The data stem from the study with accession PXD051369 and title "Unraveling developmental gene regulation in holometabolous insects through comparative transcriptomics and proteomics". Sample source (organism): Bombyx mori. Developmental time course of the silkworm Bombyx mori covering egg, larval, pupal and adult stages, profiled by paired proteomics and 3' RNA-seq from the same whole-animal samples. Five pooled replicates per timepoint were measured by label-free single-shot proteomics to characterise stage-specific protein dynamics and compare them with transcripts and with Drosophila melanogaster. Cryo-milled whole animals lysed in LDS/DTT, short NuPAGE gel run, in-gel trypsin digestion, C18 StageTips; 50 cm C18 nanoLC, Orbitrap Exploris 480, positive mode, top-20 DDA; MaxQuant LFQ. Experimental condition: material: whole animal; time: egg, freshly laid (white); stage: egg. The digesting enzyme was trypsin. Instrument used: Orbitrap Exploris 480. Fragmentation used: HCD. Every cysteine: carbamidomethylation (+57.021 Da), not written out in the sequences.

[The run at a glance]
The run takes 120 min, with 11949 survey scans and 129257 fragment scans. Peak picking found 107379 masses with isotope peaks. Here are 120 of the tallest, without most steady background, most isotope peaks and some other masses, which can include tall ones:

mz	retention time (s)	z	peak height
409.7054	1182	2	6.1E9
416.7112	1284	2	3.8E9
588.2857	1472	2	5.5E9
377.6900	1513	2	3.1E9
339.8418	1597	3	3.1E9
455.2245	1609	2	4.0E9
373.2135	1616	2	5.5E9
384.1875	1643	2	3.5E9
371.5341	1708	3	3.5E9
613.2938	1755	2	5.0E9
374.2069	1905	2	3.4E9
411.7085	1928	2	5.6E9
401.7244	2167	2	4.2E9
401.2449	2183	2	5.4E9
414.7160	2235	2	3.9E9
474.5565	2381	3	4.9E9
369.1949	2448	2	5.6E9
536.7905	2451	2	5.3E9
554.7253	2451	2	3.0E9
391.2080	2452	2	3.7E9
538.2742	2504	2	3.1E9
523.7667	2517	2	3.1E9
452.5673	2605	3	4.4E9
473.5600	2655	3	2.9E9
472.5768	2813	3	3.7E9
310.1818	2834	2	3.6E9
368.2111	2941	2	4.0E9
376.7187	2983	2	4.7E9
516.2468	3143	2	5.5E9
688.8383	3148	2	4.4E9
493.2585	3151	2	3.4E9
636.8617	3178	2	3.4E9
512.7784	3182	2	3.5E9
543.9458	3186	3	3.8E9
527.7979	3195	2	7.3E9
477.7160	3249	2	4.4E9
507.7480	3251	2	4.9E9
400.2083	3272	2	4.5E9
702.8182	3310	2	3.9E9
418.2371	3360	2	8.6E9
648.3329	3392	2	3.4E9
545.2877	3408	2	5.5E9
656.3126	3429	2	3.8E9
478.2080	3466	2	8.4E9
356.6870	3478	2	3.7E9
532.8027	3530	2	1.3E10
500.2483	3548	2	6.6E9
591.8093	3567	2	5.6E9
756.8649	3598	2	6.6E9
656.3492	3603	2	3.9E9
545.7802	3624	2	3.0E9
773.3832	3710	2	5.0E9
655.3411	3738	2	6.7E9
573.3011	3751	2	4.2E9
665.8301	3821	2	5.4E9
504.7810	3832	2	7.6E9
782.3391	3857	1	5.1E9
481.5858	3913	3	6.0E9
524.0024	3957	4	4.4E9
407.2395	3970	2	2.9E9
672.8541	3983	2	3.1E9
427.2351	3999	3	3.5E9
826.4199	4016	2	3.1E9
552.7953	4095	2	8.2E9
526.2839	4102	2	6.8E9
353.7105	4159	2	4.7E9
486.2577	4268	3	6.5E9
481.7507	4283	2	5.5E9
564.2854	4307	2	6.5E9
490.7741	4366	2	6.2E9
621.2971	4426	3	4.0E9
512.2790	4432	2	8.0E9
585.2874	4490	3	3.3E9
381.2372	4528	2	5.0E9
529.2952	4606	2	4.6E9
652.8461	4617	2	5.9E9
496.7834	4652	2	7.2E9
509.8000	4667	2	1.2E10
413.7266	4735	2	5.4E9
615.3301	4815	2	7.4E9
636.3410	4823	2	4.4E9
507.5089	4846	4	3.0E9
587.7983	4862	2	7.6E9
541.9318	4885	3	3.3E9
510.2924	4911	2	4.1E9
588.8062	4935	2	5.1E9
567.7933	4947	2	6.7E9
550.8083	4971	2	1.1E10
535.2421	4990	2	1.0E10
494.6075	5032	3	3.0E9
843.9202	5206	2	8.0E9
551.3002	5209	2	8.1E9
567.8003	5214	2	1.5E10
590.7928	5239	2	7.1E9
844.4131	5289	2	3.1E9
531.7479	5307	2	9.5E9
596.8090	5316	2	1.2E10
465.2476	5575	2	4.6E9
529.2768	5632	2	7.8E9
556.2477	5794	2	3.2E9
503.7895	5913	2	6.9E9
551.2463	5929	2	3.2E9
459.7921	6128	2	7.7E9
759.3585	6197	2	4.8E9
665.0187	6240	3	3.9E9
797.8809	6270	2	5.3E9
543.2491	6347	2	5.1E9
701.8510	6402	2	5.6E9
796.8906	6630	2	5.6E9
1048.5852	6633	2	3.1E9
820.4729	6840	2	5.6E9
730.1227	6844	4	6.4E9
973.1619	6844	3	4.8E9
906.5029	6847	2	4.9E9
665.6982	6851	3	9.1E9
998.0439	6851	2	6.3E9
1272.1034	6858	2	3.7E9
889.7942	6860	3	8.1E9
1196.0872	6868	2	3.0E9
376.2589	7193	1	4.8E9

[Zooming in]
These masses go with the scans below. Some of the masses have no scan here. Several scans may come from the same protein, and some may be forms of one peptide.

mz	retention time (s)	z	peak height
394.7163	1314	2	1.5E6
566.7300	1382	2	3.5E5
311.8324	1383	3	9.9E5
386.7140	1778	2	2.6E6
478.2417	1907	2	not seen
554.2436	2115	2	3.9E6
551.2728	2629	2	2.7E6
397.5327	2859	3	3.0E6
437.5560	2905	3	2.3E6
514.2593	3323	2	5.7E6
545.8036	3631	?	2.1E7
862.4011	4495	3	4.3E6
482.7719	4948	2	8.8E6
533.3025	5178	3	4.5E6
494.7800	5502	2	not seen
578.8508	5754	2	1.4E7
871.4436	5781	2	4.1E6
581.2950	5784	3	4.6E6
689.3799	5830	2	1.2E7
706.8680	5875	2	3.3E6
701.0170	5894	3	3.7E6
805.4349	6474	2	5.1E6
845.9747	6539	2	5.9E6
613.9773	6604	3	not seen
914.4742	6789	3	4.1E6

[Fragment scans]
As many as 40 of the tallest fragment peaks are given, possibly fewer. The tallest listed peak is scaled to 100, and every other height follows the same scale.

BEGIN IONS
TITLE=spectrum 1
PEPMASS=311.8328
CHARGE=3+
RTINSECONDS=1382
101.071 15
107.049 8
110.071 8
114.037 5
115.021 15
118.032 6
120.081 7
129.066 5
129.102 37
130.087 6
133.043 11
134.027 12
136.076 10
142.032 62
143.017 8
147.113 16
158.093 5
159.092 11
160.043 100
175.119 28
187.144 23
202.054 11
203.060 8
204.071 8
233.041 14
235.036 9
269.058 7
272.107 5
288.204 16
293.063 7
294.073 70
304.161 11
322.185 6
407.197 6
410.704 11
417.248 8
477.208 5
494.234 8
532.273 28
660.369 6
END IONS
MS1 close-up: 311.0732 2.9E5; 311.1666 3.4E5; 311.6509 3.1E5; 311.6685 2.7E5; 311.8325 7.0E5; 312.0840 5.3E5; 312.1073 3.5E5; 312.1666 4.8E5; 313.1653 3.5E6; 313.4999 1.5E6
Assignments: 532.273 is y4, 175.119 is y1, 288.204 is y2, 410.704 is y6^2+, 133.043 is immonium C(cam), 417.248 is y3, 660.369 is y5, 158.093 is y1-17
Rank 1: ICKDEIR
Match confidence: 99%

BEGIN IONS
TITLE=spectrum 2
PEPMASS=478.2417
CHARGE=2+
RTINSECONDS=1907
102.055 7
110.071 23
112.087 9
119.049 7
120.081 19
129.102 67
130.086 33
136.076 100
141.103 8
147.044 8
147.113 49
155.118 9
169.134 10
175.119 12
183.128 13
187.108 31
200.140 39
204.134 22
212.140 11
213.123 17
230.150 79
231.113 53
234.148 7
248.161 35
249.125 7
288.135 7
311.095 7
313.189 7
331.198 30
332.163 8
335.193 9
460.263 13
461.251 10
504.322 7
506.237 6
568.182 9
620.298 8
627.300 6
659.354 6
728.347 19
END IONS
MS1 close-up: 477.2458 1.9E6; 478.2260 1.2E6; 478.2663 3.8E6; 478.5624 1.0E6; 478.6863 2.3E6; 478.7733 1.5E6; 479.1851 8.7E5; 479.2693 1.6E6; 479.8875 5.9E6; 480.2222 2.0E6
Assignments: 136.076 is immonium Y, 129.102 is y1-18, 147.113 is y1, 200.140 is a2, 130.086 is y1-17, 728.347 is y6, 335.193 is y3, 234.148 is y2, 102.055 is immonium E, 627.300 is y5
Rank 1: NITYETSK
Match confidence: 85%

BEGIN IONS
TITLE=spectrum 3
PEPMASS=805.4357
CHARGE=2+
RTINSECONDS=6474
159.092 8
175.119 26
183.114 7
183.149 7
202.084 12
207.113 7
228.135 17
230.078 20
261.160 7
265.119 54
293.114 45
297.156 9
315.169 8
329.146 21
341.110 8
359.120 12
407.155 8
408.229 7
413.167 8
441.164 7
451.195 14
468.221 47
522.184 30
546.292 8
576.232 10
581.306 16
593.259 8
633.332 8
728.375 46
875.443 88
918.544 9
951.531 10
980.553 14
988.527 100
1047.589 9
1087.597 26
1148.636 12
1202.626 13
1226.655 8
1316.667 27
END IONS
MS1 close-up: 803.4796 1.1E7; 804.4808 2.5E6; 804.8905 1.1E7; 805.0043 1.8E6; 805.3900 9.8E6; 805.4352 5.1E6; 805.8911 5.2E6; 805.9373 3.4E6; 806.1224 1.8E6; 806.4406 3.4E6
Assignments: 228.135 is b2, 1148.636 is y10, 918.544 is y8, 1047.589 is y9, 297.156 is b3-18, 315.169 is b3
Rank 1: LNSFTEIANFNVLK
Match confidence: 90%

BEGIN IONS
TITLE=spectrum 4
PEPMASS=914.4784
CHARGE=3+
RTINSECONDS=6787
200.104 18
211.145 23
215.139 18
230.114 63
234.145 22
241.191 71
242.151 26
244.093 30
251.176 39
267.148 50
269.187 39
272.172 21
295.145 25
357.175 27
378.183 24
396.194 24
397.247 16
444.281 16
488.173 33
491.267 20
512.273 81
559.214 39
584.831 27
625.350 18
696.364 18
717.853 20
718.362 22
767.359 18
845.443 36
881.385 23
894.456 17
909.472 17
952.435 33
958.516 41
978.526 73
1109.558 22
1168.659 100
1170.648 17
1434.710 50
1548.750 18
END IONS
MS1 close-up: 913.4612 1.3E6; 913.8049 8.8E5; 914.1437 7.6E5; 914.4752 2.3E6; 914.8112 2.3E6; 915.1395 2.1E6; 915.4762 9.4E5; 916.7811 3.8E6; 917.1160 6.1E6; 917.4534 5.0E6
Assignments: 1168.659 is y10, 267.148 is a2, 958.516 is y8, 845.443 is y7, 584.831 is y10^2+, 357.175 is int. NEI, 295.145 is b2, 378.183 is b3-18, 396.194 is b3, 491.267 is b4-18
Rank 1: FFTLIPHDFGVNNAPLLDNNEIIK
Match confidence: 60%

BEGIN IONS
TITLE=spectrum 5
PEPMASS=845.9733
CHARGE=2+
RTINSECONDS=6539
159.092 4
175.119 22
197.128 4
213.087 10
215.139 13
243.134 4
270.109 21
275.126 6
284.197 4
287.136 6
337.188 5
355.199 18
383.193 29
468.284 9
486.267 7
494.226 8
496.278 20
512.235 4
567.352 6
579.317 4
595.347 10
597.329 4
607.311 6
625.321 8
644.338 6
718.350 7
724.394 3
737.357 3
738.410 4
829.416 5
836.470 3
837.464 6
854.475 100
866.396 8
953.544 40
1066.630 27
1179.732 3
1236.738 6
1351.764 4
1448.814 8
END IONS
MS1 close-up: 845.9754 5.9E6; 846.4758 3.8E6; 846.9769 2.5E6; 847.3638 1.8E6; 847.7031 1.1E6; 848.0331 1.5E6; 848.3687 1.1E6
Assignments: 854.475 is y8, 953.544 is y9, 383.193 is int. LPDG, 1066.630 is y10, 175.119 is y1, 270.109 is int. PDG, 496.278 is int. PDGLI, 355.199 is int. GTPV, 215.139 is a2, 595.347 is int. PDGLIV, 213.087 is int. PD, 625.321 is b6, 494.226 is b5-18, 1448.814 is y14, 486.267 is y4, 607.311 is b6-18, 644.338 is y6, 1236.738 is y12, 512.235 is b5, 597.329 is a6, 738.410 is b7, 197.128 is int. VP, 243.134 is b2, 1351.764 is y13, 284.197 is int. GLI, 836.470 is y8-18
Rank 1: ELPDGLIVPLGTPVDR
Match confidence: 99%

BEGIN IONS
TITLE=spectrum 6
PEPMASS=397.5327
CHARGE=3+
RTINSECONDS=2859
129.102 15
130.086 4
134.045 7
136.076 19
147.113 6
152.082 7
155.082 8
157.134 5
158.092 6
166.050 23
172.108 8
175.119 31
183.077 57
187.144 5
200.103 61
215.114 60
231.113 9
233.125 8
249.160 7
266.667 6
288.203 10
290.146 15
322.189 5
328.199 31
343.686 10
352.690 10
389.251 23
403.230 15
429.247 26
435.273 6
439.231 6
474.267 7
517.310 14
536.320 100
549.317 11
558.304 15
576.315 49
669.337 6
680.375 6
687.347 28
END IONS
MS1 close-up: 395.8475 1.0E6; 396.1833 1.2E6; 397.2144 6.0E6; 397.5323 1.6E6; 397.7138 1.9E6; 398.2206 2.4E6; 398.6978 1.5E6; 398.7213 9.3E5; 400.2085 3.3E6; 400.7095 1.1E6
Assignments: 175.119 is y1, 403.230 is y3, 290.146 is y2, 474.267 is y4, 158.092 is y1-17
Rank 1: MKDLDNALDR
Match confidence: 90%

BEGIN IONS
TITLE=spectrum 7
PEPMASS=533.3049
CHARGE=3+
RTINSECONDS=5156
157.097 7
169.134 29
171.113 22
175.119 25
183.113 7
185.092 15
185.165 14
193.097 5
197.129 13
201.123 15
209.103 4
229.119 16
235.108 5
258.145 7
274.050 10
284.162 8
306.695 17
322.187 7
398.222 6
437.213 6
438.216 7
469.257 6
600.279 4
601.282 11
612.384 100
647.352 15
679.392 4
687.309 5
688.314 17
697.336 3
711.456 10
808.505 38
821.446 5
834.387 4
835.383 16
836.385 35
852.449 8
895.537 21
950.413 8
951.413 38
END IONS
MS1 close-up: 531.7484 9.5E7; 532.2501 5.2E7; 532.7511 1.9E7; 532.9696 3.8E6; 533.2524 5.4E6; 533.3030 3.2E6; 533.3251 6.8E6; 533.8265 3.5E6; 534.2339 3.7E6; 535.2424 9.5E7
Assignments: 469.257 is b4, 398.222 is b3, 821.446 is y7, 679.392 is b6
Rank 1: LFHAPLPSQNFVVK picked at isotope +1
Match confidence: 60%

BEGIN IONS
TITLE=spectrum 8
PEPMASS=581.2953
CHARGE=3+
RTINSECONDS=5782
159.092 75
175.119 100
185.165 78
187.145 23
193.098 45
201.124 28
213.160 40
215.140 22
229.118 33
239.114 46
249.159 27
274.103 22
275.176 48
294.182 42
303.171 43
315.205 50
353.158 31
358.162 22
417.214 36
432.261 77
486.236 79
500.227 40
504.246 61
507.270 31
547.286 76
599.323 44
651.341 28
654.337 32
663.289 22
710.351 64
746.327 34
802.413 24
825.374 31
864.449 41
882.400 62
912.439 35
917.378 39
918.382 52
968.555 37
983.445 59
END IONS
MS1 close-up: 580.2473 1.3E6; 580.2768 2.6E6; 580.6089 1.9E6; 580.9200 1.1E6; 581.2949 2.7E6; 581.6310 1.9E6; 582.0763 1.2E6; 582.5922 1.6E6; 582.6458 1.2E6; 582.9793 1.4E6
Assignments: 239.114 is b2, 294.182 is y2, 864.449 is y7, 500.227 is b4, 746.327 is b6-18, 353.158 is b3, 651.341 is y5, 663.289 is b5
Rank 1: THNFYTLNVEEVFK picked at isotope +1
Match confidence: 99%

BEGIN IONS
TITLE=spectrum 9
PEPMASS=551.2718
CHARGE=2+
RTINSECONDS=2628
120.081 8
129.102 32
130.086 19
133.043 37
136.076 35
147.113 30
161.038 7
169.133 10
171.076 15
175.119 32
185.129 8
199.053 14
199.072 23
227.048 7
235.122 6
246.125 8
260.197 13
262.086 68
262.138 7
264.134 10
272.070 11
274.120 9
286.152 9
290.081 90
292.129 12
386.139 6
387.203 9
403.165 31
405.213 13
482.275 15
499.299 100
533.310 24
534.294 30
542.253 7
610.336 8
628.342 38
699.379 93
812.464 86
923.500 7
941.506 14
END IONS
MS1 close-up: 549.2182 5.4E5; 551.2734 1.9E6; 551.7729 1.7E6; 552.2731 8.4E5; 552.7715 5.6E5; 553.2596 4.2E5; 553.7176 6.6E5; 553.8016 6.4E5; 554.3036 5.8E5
Assignments: 499.299 is y4, 699.379 is y6, 290.081 is b2, 812.464 is y7, 262.086 is a2, 628.342 is y5, 133.043 is a1, 175.119 is y1, 403.165 is b3, 482.275 is y4-17, 941.506 is y8, 272.070 is b2-18, 286.152 is y2-17, 610.336 is y5-18, 185.129 is int. LA, 923.500 is y8-18
Rank 1: CELAEPVQR
Match confidence: 99%

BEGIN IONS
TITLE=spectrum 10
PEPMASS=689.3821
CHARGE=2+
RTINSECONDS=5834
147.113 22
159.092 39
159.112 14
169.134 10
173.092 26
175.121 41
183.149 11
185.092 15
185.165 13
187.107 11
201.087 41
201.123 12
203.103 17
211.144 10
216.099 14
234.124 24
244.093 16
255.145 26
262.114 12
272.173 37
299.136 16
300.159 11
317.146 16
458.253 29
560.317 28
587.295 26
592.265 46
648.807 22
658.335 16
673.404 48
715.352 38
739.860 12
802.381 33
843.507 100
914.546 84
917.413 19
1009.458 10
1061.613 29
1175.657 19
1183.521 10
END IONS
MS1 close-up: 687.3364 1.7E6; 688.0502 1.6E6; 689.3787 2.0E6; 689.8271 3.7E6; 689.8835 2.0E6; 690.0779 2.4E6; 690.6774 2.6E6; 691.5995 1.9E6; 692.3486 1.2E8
Assignments: 843.507 is y8, 914.546 is y9, 673.404 is y6, 175.121 is y1, 1061.613 is y10, 560.317 is y5, 1175.657 is y11, 203.103 is b2, 299.136 is b3-18, 317.146 is b3, 185.092 is b2-18, 216.099 is int. TN, 201.123 is int. IS
Rank 1: TTNFAGIISQGLR
Match confidence: 90%
Probable second peptide in the scan: AEVYSHVHMELISVDQDSGAEWPR (4+, m/z 689.58): 201.087 is b2, 272.173 is y2, 300.159 is b3, 458.253 is y3, 587.295 is y4, 658.335 is y5, 715.352 is y6, 917.413 is y8, 1183.521 is b10

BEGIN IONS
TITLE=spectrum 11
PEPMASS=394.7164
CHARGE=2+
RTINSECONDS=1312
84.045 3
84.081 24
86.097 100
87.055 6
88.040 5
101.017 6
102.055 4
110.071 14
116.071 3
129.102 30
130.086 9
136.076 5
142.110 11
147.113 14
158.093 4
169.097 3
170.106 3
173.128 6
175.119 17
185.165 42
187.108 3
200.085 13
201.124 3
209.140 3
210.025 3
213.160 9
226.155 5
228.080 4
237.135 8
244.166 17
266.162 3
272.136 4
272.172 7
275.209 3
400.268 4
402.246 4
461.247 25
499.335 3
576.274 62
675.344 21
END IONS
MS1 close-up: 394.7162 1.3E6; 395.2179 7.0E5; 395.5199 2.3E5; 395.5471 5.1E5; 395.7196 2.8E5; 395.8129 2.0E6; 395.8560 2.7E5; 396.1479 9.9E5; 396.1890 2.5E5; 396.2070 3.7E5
Assignments: 86.097 is immonium L/I, 576.274 is y5, 185.165 is a2, 461.247 is y4, 675.344 is y6, 175.119 is y1, 213.160 is b2, 87.055 is immonium N, 88.040 is immonium D, 272.136 is y2-17, 158.093 is y1-17
Rank 1: IVDATNR
Match confidence: 95%

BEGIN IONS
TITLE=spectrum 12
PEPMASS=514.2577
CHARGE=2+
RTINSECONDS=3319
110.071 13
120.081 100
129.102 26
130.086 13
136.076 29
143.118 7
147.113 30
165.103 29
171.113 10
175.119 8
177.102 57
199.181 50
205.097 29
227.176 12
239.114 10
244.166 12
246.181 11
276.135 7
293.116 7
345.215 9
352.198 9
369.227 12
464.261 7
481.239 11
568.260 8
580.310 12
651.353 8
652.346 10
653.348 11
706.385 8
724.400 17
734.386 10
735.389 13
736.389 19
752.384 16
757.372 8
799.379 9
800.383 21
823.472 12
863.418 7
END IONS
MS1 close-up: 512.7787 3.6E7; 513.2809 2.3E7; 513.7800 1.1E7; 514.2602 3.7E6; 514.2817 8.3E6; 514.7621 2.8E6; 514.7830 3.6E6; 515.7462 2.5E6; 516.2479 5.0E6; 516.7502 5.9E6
Assignments: 120.081 is immonium F, 147.113 is y1, 136.076 is immonium Y, 129.102 is y1-18, 752.384 is y6, 130.086 is y1-17, 734.386 is y6-18, 568.260 is y4, 276.135 is b2, 863.418 is y7-17
Rank 1: FQALYEEK
Match confidence: 90%

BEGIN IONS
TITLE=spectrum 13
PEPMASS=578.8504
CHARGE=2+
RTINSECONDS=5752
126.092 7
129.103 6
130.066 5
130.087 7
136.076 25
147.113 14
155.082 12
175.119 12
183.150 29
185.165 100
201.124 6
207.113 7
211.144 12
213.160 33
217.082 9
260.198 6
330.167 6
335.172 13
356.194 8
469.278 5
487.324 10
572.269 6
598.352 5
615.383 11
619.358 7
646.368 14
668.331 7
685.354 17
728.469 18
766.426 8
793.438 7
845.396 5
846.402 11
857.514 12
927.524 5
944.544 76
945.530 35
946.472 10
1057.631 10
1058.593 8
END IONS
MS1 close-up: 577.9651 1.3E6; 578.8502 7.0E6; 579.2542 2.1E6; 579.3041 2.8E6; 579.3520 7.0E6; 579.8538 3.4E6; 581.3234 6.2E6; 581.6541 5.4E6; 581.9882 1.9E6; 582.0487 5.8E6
Assignments: 185.165 is a2, 944.544 is y8, 213.160 is b2, 728.469 is y6, 147.113 is y1, 857.514 is y7, 615.383 is y5, 487.324 is y4, 1057.631 is y9, 217.082 is int. SE, 356.194 is int. LQN, 130.087 is y1-17, 330.167 is int. LSE, 260.198 is y2, 201.124 is int. LS, 129.103 is y1-18, 469.278 is int. LQNL, 598.352 is y5-17, 927.524 is y8-17
Rank 1: VLSELQNLIK
Match confidence: 99%

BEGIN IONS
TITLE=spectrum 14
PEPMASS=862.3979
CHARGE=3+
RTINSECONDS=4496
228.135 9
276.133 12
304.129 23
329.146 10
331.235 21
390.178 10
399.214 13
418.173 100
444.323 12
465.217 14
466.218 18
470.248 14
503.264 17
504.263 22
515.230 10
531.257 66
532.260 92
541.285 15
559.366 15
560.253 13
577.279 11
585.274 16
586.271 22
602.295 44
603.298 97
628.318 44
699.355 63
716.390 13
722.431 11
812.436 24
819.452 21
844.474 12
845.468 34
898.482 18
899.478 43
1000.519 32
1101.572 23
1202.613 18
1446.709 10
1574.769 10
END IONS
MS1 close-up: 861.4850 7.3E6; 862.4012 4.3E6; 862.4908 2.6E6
Assignments: 699.355 is y7, 628.318 is y6, 899.478 is y9, 1000.519 is y10, 812.436 is y8, 1101.572 is y11, 1202.613 is y12, 541.285 is y5, 470.248 is y4, 399.214 is y3, 329.146 is b4-18
Rank 1: TGTSSYADNLEDQTTTSLASAASHR picked at isotope +1
Match confidence: 90%

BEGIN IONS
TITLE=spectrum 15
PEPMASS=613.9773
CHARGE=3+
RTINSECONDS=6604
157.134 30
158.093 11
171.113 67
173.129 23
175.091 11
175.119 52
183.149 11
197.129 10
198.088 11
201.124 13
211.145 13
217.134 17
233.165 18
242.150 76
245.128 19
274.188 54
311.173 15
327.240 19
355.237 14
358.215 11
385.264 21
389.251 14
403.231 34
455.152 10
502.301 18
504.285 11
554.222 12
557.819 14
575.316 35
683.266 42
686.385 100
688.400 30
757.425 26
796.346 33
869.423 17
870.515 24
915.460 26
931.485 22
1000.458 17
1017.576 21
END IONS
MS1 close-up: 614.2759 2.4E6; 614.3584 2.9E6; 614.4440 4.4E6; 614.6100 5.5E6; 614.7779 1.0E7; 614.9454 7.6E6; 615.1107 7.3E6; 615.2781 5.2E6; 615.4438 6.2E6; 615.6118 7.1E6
Assignments: 175.119 is y1, 683.266 is b6, 575.316 is y5, 796.346 is b7, 688.400 is y6, 931.485 is y8, 389.251 is y3, 554.222 is b5, 158.093 is y1-17, 455.152 is b4
Rank 1: HDSDVELLNELADTLR
Match confidence: 99%

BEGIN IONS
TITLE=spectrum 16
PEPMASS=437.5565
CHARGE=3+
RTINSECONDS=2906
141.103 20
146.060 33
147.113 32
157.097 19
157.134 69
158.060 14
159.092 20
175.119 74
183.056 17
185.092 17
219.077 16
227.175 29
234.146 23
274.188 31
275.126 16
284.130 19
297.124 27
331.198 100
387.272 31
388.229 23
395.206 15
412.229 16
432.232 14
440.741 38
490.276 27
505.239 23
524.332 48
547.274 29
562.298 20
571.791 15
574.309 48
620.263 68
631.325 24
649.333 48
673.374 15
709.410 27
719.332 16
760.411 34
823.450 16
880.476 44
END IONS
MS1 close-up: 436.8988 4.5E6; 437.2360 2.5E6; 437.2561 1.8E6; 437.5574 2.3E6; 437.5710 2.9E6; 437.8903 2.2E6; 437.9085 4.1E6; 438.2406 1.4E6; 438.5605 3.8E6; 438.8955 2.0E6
Assignments: 175.119 is y1, 574.309 is y5, 760.411 is y7, 388.229 is y4, 141.103 is a2, 159.092 is immonium W, 571.791 is y11^2+, 673.374 is y6
Rank 1: APSGTHSVWGVGR
Match confidence: 90%

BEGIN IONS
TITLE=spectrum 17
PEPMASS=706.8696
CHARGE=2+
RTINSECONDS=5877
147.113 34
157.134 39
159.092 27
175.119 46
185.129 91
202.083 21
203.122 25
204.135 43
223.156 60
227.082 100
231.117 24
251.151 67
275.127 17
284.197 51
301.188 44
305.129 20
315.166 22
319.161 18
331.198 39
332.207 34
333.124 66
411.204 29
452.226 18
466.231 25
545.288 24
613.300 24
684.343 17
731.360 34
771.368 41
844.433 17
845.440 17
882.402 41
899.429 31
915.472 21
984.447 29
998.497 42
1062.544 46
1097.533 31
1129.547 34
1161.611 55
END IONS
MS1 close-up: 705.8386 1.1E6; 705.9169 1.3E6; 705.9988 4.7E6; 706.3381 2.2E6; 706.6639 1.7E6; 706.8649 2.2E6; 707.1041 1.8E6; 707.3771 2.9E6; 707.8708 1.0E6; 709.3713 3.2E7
Assignments: 185.129 is b2, 284.197 is b3, 204.135 is y2, 998.497 is y9, 882.402 is y8-17, 771.368 is y7, 157.134 is a2, 1129.547 is y10, 147.113 is y1, 899.429 is y8, 466.231 is y4, 613.300 is y5, 315.166 is int. VQS, 319.161 is y3, 684.343 is y6
Rank 1: IAVMVQSAFFDGK
Match confidence: 99%

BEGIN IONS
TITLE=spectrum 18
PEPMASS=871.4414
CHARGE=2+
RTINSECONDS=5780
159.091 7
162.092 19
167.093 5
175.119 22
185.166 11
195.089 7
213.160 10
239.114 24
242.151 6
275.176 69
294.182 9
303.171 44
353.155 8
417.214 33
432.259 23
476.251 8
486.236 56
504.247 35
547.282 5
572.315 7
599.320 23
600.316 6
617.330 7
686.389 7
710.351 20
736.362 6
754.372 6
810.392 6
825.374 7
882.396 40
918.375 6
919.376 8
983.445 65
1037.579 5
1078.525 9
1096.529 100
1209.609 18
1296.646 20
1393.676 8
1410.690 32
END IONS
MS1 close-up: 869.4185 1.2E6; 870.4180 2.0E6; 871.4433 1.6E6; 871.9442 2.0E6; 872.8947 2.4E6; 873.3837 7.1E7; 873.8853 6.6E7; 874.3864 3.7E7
Assignments: 175.119 is y1, 476.251 is b10^2+
Rank 1: RAPRTGSGPAGEAETGAR picked at isotope +1
Match confidence: 25%

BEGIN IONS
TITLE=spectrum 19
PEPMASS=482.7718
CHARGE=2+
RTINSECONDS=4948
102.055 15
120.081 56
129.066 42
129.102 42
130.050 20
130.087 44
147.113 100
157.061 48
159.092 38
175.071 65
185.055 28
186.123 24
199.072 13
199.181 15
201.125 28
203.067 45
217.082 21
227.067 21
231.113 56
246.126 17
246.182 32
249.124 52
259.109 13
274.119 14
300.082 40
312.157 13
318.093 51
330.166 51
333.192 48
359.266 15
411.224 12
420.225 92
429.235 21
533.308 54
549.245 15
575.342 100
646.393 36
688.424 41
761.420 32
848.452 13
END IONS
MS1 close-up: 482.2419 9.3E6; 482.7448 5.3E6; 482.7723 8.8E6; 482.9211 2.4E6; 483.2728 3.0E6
Assignments: 575.342 is y5, 147.113 is y1, 120.081 is immonium F, 249.124 is a2, 330.166 is int. ISE, 130.087 is y1-17, 129.102 is y1-18, 688.424 is y6, 246.182 is y2, 429.235 is int. SELV, 359.266 is y3, 102.055 is a1, 312.157 is int. ISE-18, 259.109 is b2-18
Rank 1: EFISELVK
Match confidence: 99%

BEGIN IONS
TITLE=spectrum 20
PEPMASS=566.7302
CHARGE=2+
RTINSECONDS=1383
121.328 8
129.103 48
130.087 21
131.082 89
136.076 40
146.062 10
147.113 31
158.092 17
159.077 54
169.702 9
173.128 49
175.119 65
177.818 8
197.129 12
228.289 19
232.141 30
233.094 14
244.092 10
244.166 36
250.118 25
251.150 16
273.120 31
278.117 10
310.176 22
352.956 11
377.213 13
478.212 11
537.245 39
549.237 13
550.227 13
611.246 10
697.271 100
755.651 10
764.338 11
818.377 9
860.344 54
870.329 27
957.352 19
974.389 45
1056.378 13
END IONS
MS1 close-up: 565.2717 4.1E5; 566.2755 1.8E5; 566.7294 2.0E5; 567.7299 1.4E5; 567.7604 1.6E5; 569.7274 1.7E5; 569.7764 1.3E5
Assignments: 697.271 is y5, 131.082 is a2, 175.119 is y1, 860.344 is y6, 159.077 is b2, 974.389 is y7, 136.076 is immonium Y, 537.245 is y4, 273.120 is b3, 957.352 is y7-17, 158.092 is y1-17, 377.213 is y3
Rank 1: SANYCCTTR
Match confidence: 95%

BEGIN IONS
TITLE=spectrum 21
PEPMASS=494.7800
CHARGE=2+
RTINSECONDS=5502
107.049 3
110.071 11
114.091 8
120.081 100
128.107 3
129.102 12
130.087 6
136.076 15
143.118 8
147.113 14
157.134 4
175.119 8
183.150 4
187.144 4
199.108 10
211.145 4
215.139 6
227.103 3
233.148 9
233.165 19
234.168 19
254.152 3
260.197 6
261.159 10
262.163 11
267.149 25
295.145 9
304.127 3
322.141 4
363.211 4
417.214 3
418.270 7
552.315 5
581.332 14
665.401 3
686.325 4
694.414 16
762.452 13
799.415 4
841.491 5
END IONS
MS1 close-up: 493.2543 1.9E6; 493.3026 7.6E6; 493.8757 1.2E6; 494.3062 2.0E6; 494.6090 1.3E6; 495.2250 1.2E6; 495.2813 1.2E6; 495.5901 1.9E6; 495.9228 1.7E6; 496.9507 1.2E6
Assignments: 120.081 is immonium F, 267.149 is a2, 233.165 is int. FI-28, 694.414 is y6, 136.076 is immonium Y, 581.332 is y5, 147.113 is y1, 129.102 is y1-18, 261.159 is int. FI, 295.145 is b2, 418.270 is y4, 130.087 is y1-17, 215.139 is int. TL, 260.197 is y2, 841.491 is y7, 187.144 is int. TL-28, 322.141 is int. YGT, 304.127 is int. YGT-18
Rank 1: FFIYGTLK
Match confidence: 99%

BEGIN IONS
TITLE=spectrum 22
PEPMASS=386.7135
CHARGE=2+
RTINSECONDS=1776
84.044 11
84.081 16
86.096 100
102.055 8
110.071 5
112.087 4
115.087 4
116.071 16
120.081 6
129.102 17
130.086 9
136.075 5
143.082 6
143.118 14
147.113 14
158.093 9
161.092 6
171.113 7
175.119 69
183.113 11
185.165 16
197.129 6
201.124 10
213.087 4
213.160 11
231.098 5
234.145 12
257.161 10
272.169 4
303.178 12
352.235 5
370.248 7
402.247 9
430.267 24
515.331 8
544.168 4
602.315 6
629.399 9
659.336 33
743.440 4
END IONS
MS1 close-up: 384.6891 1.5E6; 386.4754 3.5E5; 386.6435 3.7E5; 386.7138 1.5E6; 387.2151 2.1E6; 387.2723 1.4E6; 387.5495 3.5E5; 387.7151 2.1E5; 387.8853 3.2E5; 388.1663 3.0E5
Assignments: 86.096 is immonium L/I, 659.336 is y7, 430.267 is y4, 129.102 is y1-18, 84.081 is immonium K-17, 143.118 is a2, 147.113 is y1, 234.145 is y2, 130.086 is y1-17, 171.113 is b2, 602.315 is y6, 197.129 is int. PV, 213.087 is int. DP
Rank 1: LGGDPVSK
Match confidence: 99%

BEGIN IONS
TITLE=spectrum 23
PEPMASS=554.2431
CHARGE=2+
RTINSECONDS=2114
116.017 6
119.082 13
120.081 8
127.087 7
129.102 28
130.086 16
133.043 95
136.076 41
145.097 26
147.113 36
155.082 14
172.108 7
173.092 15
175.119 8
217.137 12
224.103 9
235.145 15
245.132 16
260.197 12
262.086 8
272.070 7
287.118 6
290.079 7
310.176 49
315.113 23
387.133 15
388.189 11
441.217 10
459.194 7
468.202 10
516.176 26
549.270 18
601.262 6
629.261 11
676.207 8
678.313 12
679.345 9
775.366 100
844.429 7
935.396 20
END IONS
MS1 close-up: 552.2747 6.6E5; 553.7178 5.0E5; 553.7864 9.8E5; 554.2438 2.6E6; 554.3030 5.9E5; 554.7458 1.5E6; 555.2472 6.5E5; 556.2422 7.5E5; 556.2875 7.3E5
Assignments: 775.366 is y6, 133.043 is immonium C(cam), 147.113 is y1, 129.102 is y1-18, 516.176 is int. PECE, 145.097 is a2, 315.113 is b3-18, 935.396 is y7, 549.270 is y4, 130.086 is y1-17, 173.092 is b2, 387.133 is int. CPE, 155.082 is b2-18, 260.197 is y2, 678.313 is y5, 629.261 is int. PECEI, 388.189 is y6^2+, 468.202 is y7^2+, 262.086 is int. TC, 459.194 is y7-18^2+, 272.070 is int. EC-18, 290.079 is int. EC
Rank 1: ATCPECEIK
Match confidence: 99%

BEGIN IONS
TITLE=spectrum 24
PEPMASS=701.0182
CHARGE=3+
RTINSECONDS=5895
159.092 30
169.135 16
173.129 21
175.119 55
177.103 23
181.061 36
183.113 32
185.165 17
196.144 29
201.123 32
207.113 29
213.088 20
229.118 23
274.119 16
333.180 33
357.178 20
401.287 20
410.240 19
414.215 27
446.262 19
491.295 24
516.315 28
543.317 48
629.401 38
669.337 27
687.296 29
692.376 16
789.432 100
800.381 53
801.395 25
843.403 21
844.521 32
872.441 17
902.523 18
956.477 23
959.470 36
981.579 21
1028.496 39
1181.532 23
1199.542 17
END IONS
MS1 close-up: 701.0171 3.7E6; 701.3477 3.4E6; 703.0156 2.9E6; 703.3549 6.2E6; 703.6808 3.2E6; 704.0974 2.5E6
Assignments: 800.381 is b7, 543.317 is y5, 1028.496 is b9, 959.470 is y9, 201.123 is y2-17, 687.296 is b6, 446.262 is y4, 872.441 is y8
Rank 1: KQEDDALIDLSDDVPDIAK picked at isotope +1
Match confidence: 90%

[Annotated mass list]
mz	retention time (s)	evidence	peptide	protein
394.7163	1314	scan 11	IVDATNR	Poly [ADP-ribose] polymerase (A0A8R1WHG7)
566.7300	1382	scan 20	SANYCCTTR	Poly [ADP-ribose] polymerase (A0A8R1WHG7)
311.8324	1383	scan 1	ICKDEIR	Poly [ADP-ribose] polymerase (A0A8R1WHG7)
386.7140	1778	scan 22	LGGDPVSK	Poly [ADP-ribose] polymerase (A0A8R1WHG7)
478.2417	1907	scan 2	NITYETSK	TOM1-like protein 2 (A0A8R2HSH0)
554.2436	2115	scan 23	ATCPECEIK	Poly [ADP-ribose] polymerase (A0A8R1WHG7)
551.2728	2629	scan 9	CELAEPVQR	Poly [ADP-ribose] polymerase (A0A8R1WHG7)
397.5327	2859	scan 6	MKDLDNALDR	Poly [ADP-ribose] polymerase (A0A8R1WHG7)
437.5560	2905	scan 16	APSGTHSVWGVGR	Poly [ADP-ribose] polymerase (A0A8R1WHG7)
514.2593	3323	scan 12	FQALYEEK	Poly [ADP-ribose] polymerase (A0A8R1WHG7)
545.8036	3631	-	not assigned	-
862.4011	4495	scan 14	TGTSSYADNLEDQTTTSLASAASHR picked at isotope +1	TOM1-like protein 2 (A0A8R2HSH0)
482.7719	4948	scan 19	EFISELVK	TOM1-like protein 2 (A0A8R2HSH0)
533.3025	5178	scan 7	LFHAPLPSQNFVVK picked at isotope +1 (uncertain)	Poly [ADP-ribose] polymerase (A0A8R1WHG7), if the peptide is right
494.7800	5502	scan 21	FFIYGTLK	Poly [ADP-ribose] polymerase (A0A8R1WHG7)
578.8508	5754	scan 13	VLSELQNLIK	Poly [ADP-ribose] polymerase (A0A8R1WHG7)
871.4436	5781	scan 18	RAPRTGSGPAGEAETGAR picked at isotope +1 (only a guess)	-
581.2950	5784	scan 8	THNFYTLNVEEVFK picked at isotope +1	Poly [ADP-ribose] polymerase (A0A8R1WHG7)
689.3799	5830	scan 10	TTNFAGIISQGLR	Poly [ADP-ribose] polymerase (A0A8R1WHG7)
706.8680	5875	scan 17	IAVMVQSAFFDGK	Poly [ADP-ribose] polymerase (A0A8R1WHG7)
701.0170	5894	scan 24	KQEDDALIDLSDDVPDIAK picked at isotope +1	TOM1-like protein 2 (A0A8R2HSH0)
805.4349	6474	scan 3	LNSFTEIANFNVLK	Poly [ADP-ribose] polymerase (A0A8R1WHG7)
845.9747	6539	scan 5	ELPDGLIVPLGTPVDR	Poly [ADP-ribose] polymerase (A0A8R1WHG7)
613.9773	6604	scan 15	HDSDVELLNELADTLR	TOM1-like protein 2 (A0A8R2HSH0)
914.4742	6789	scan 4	FFTLIPHDFGVNNAPLLDNNEIIK (uncertain)	Poly [ADP-ribose] polymerase (A0A8R1WHG7), if the peptide is right

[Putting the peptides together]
- Scans 1, 3, 5, 6, 8, 9, 10, 11, 12, 13, 16, 17, 20, 21, 22 and 23: 16 peptides of Poly [ADP-ribose] polymerase (A0A8R1WHG7). These scans cover residues 32-44, 60-73, 132-147, 391-398, 412-419, 597-614, 653-661, 702-711, 720-726, 815-828, 856-868, 894-902, 931-943 and 953-968 of its 1000 residues. Scans 4 and 7 may belong here too.
- Scans 2, 14, 15, 19 and 24: 5 peptides of TOM1-like protein 2 (A0A8R2HSH0). These scans cover residues 96-103, 243-258, 333-351 and 378-410 of its 490 residues.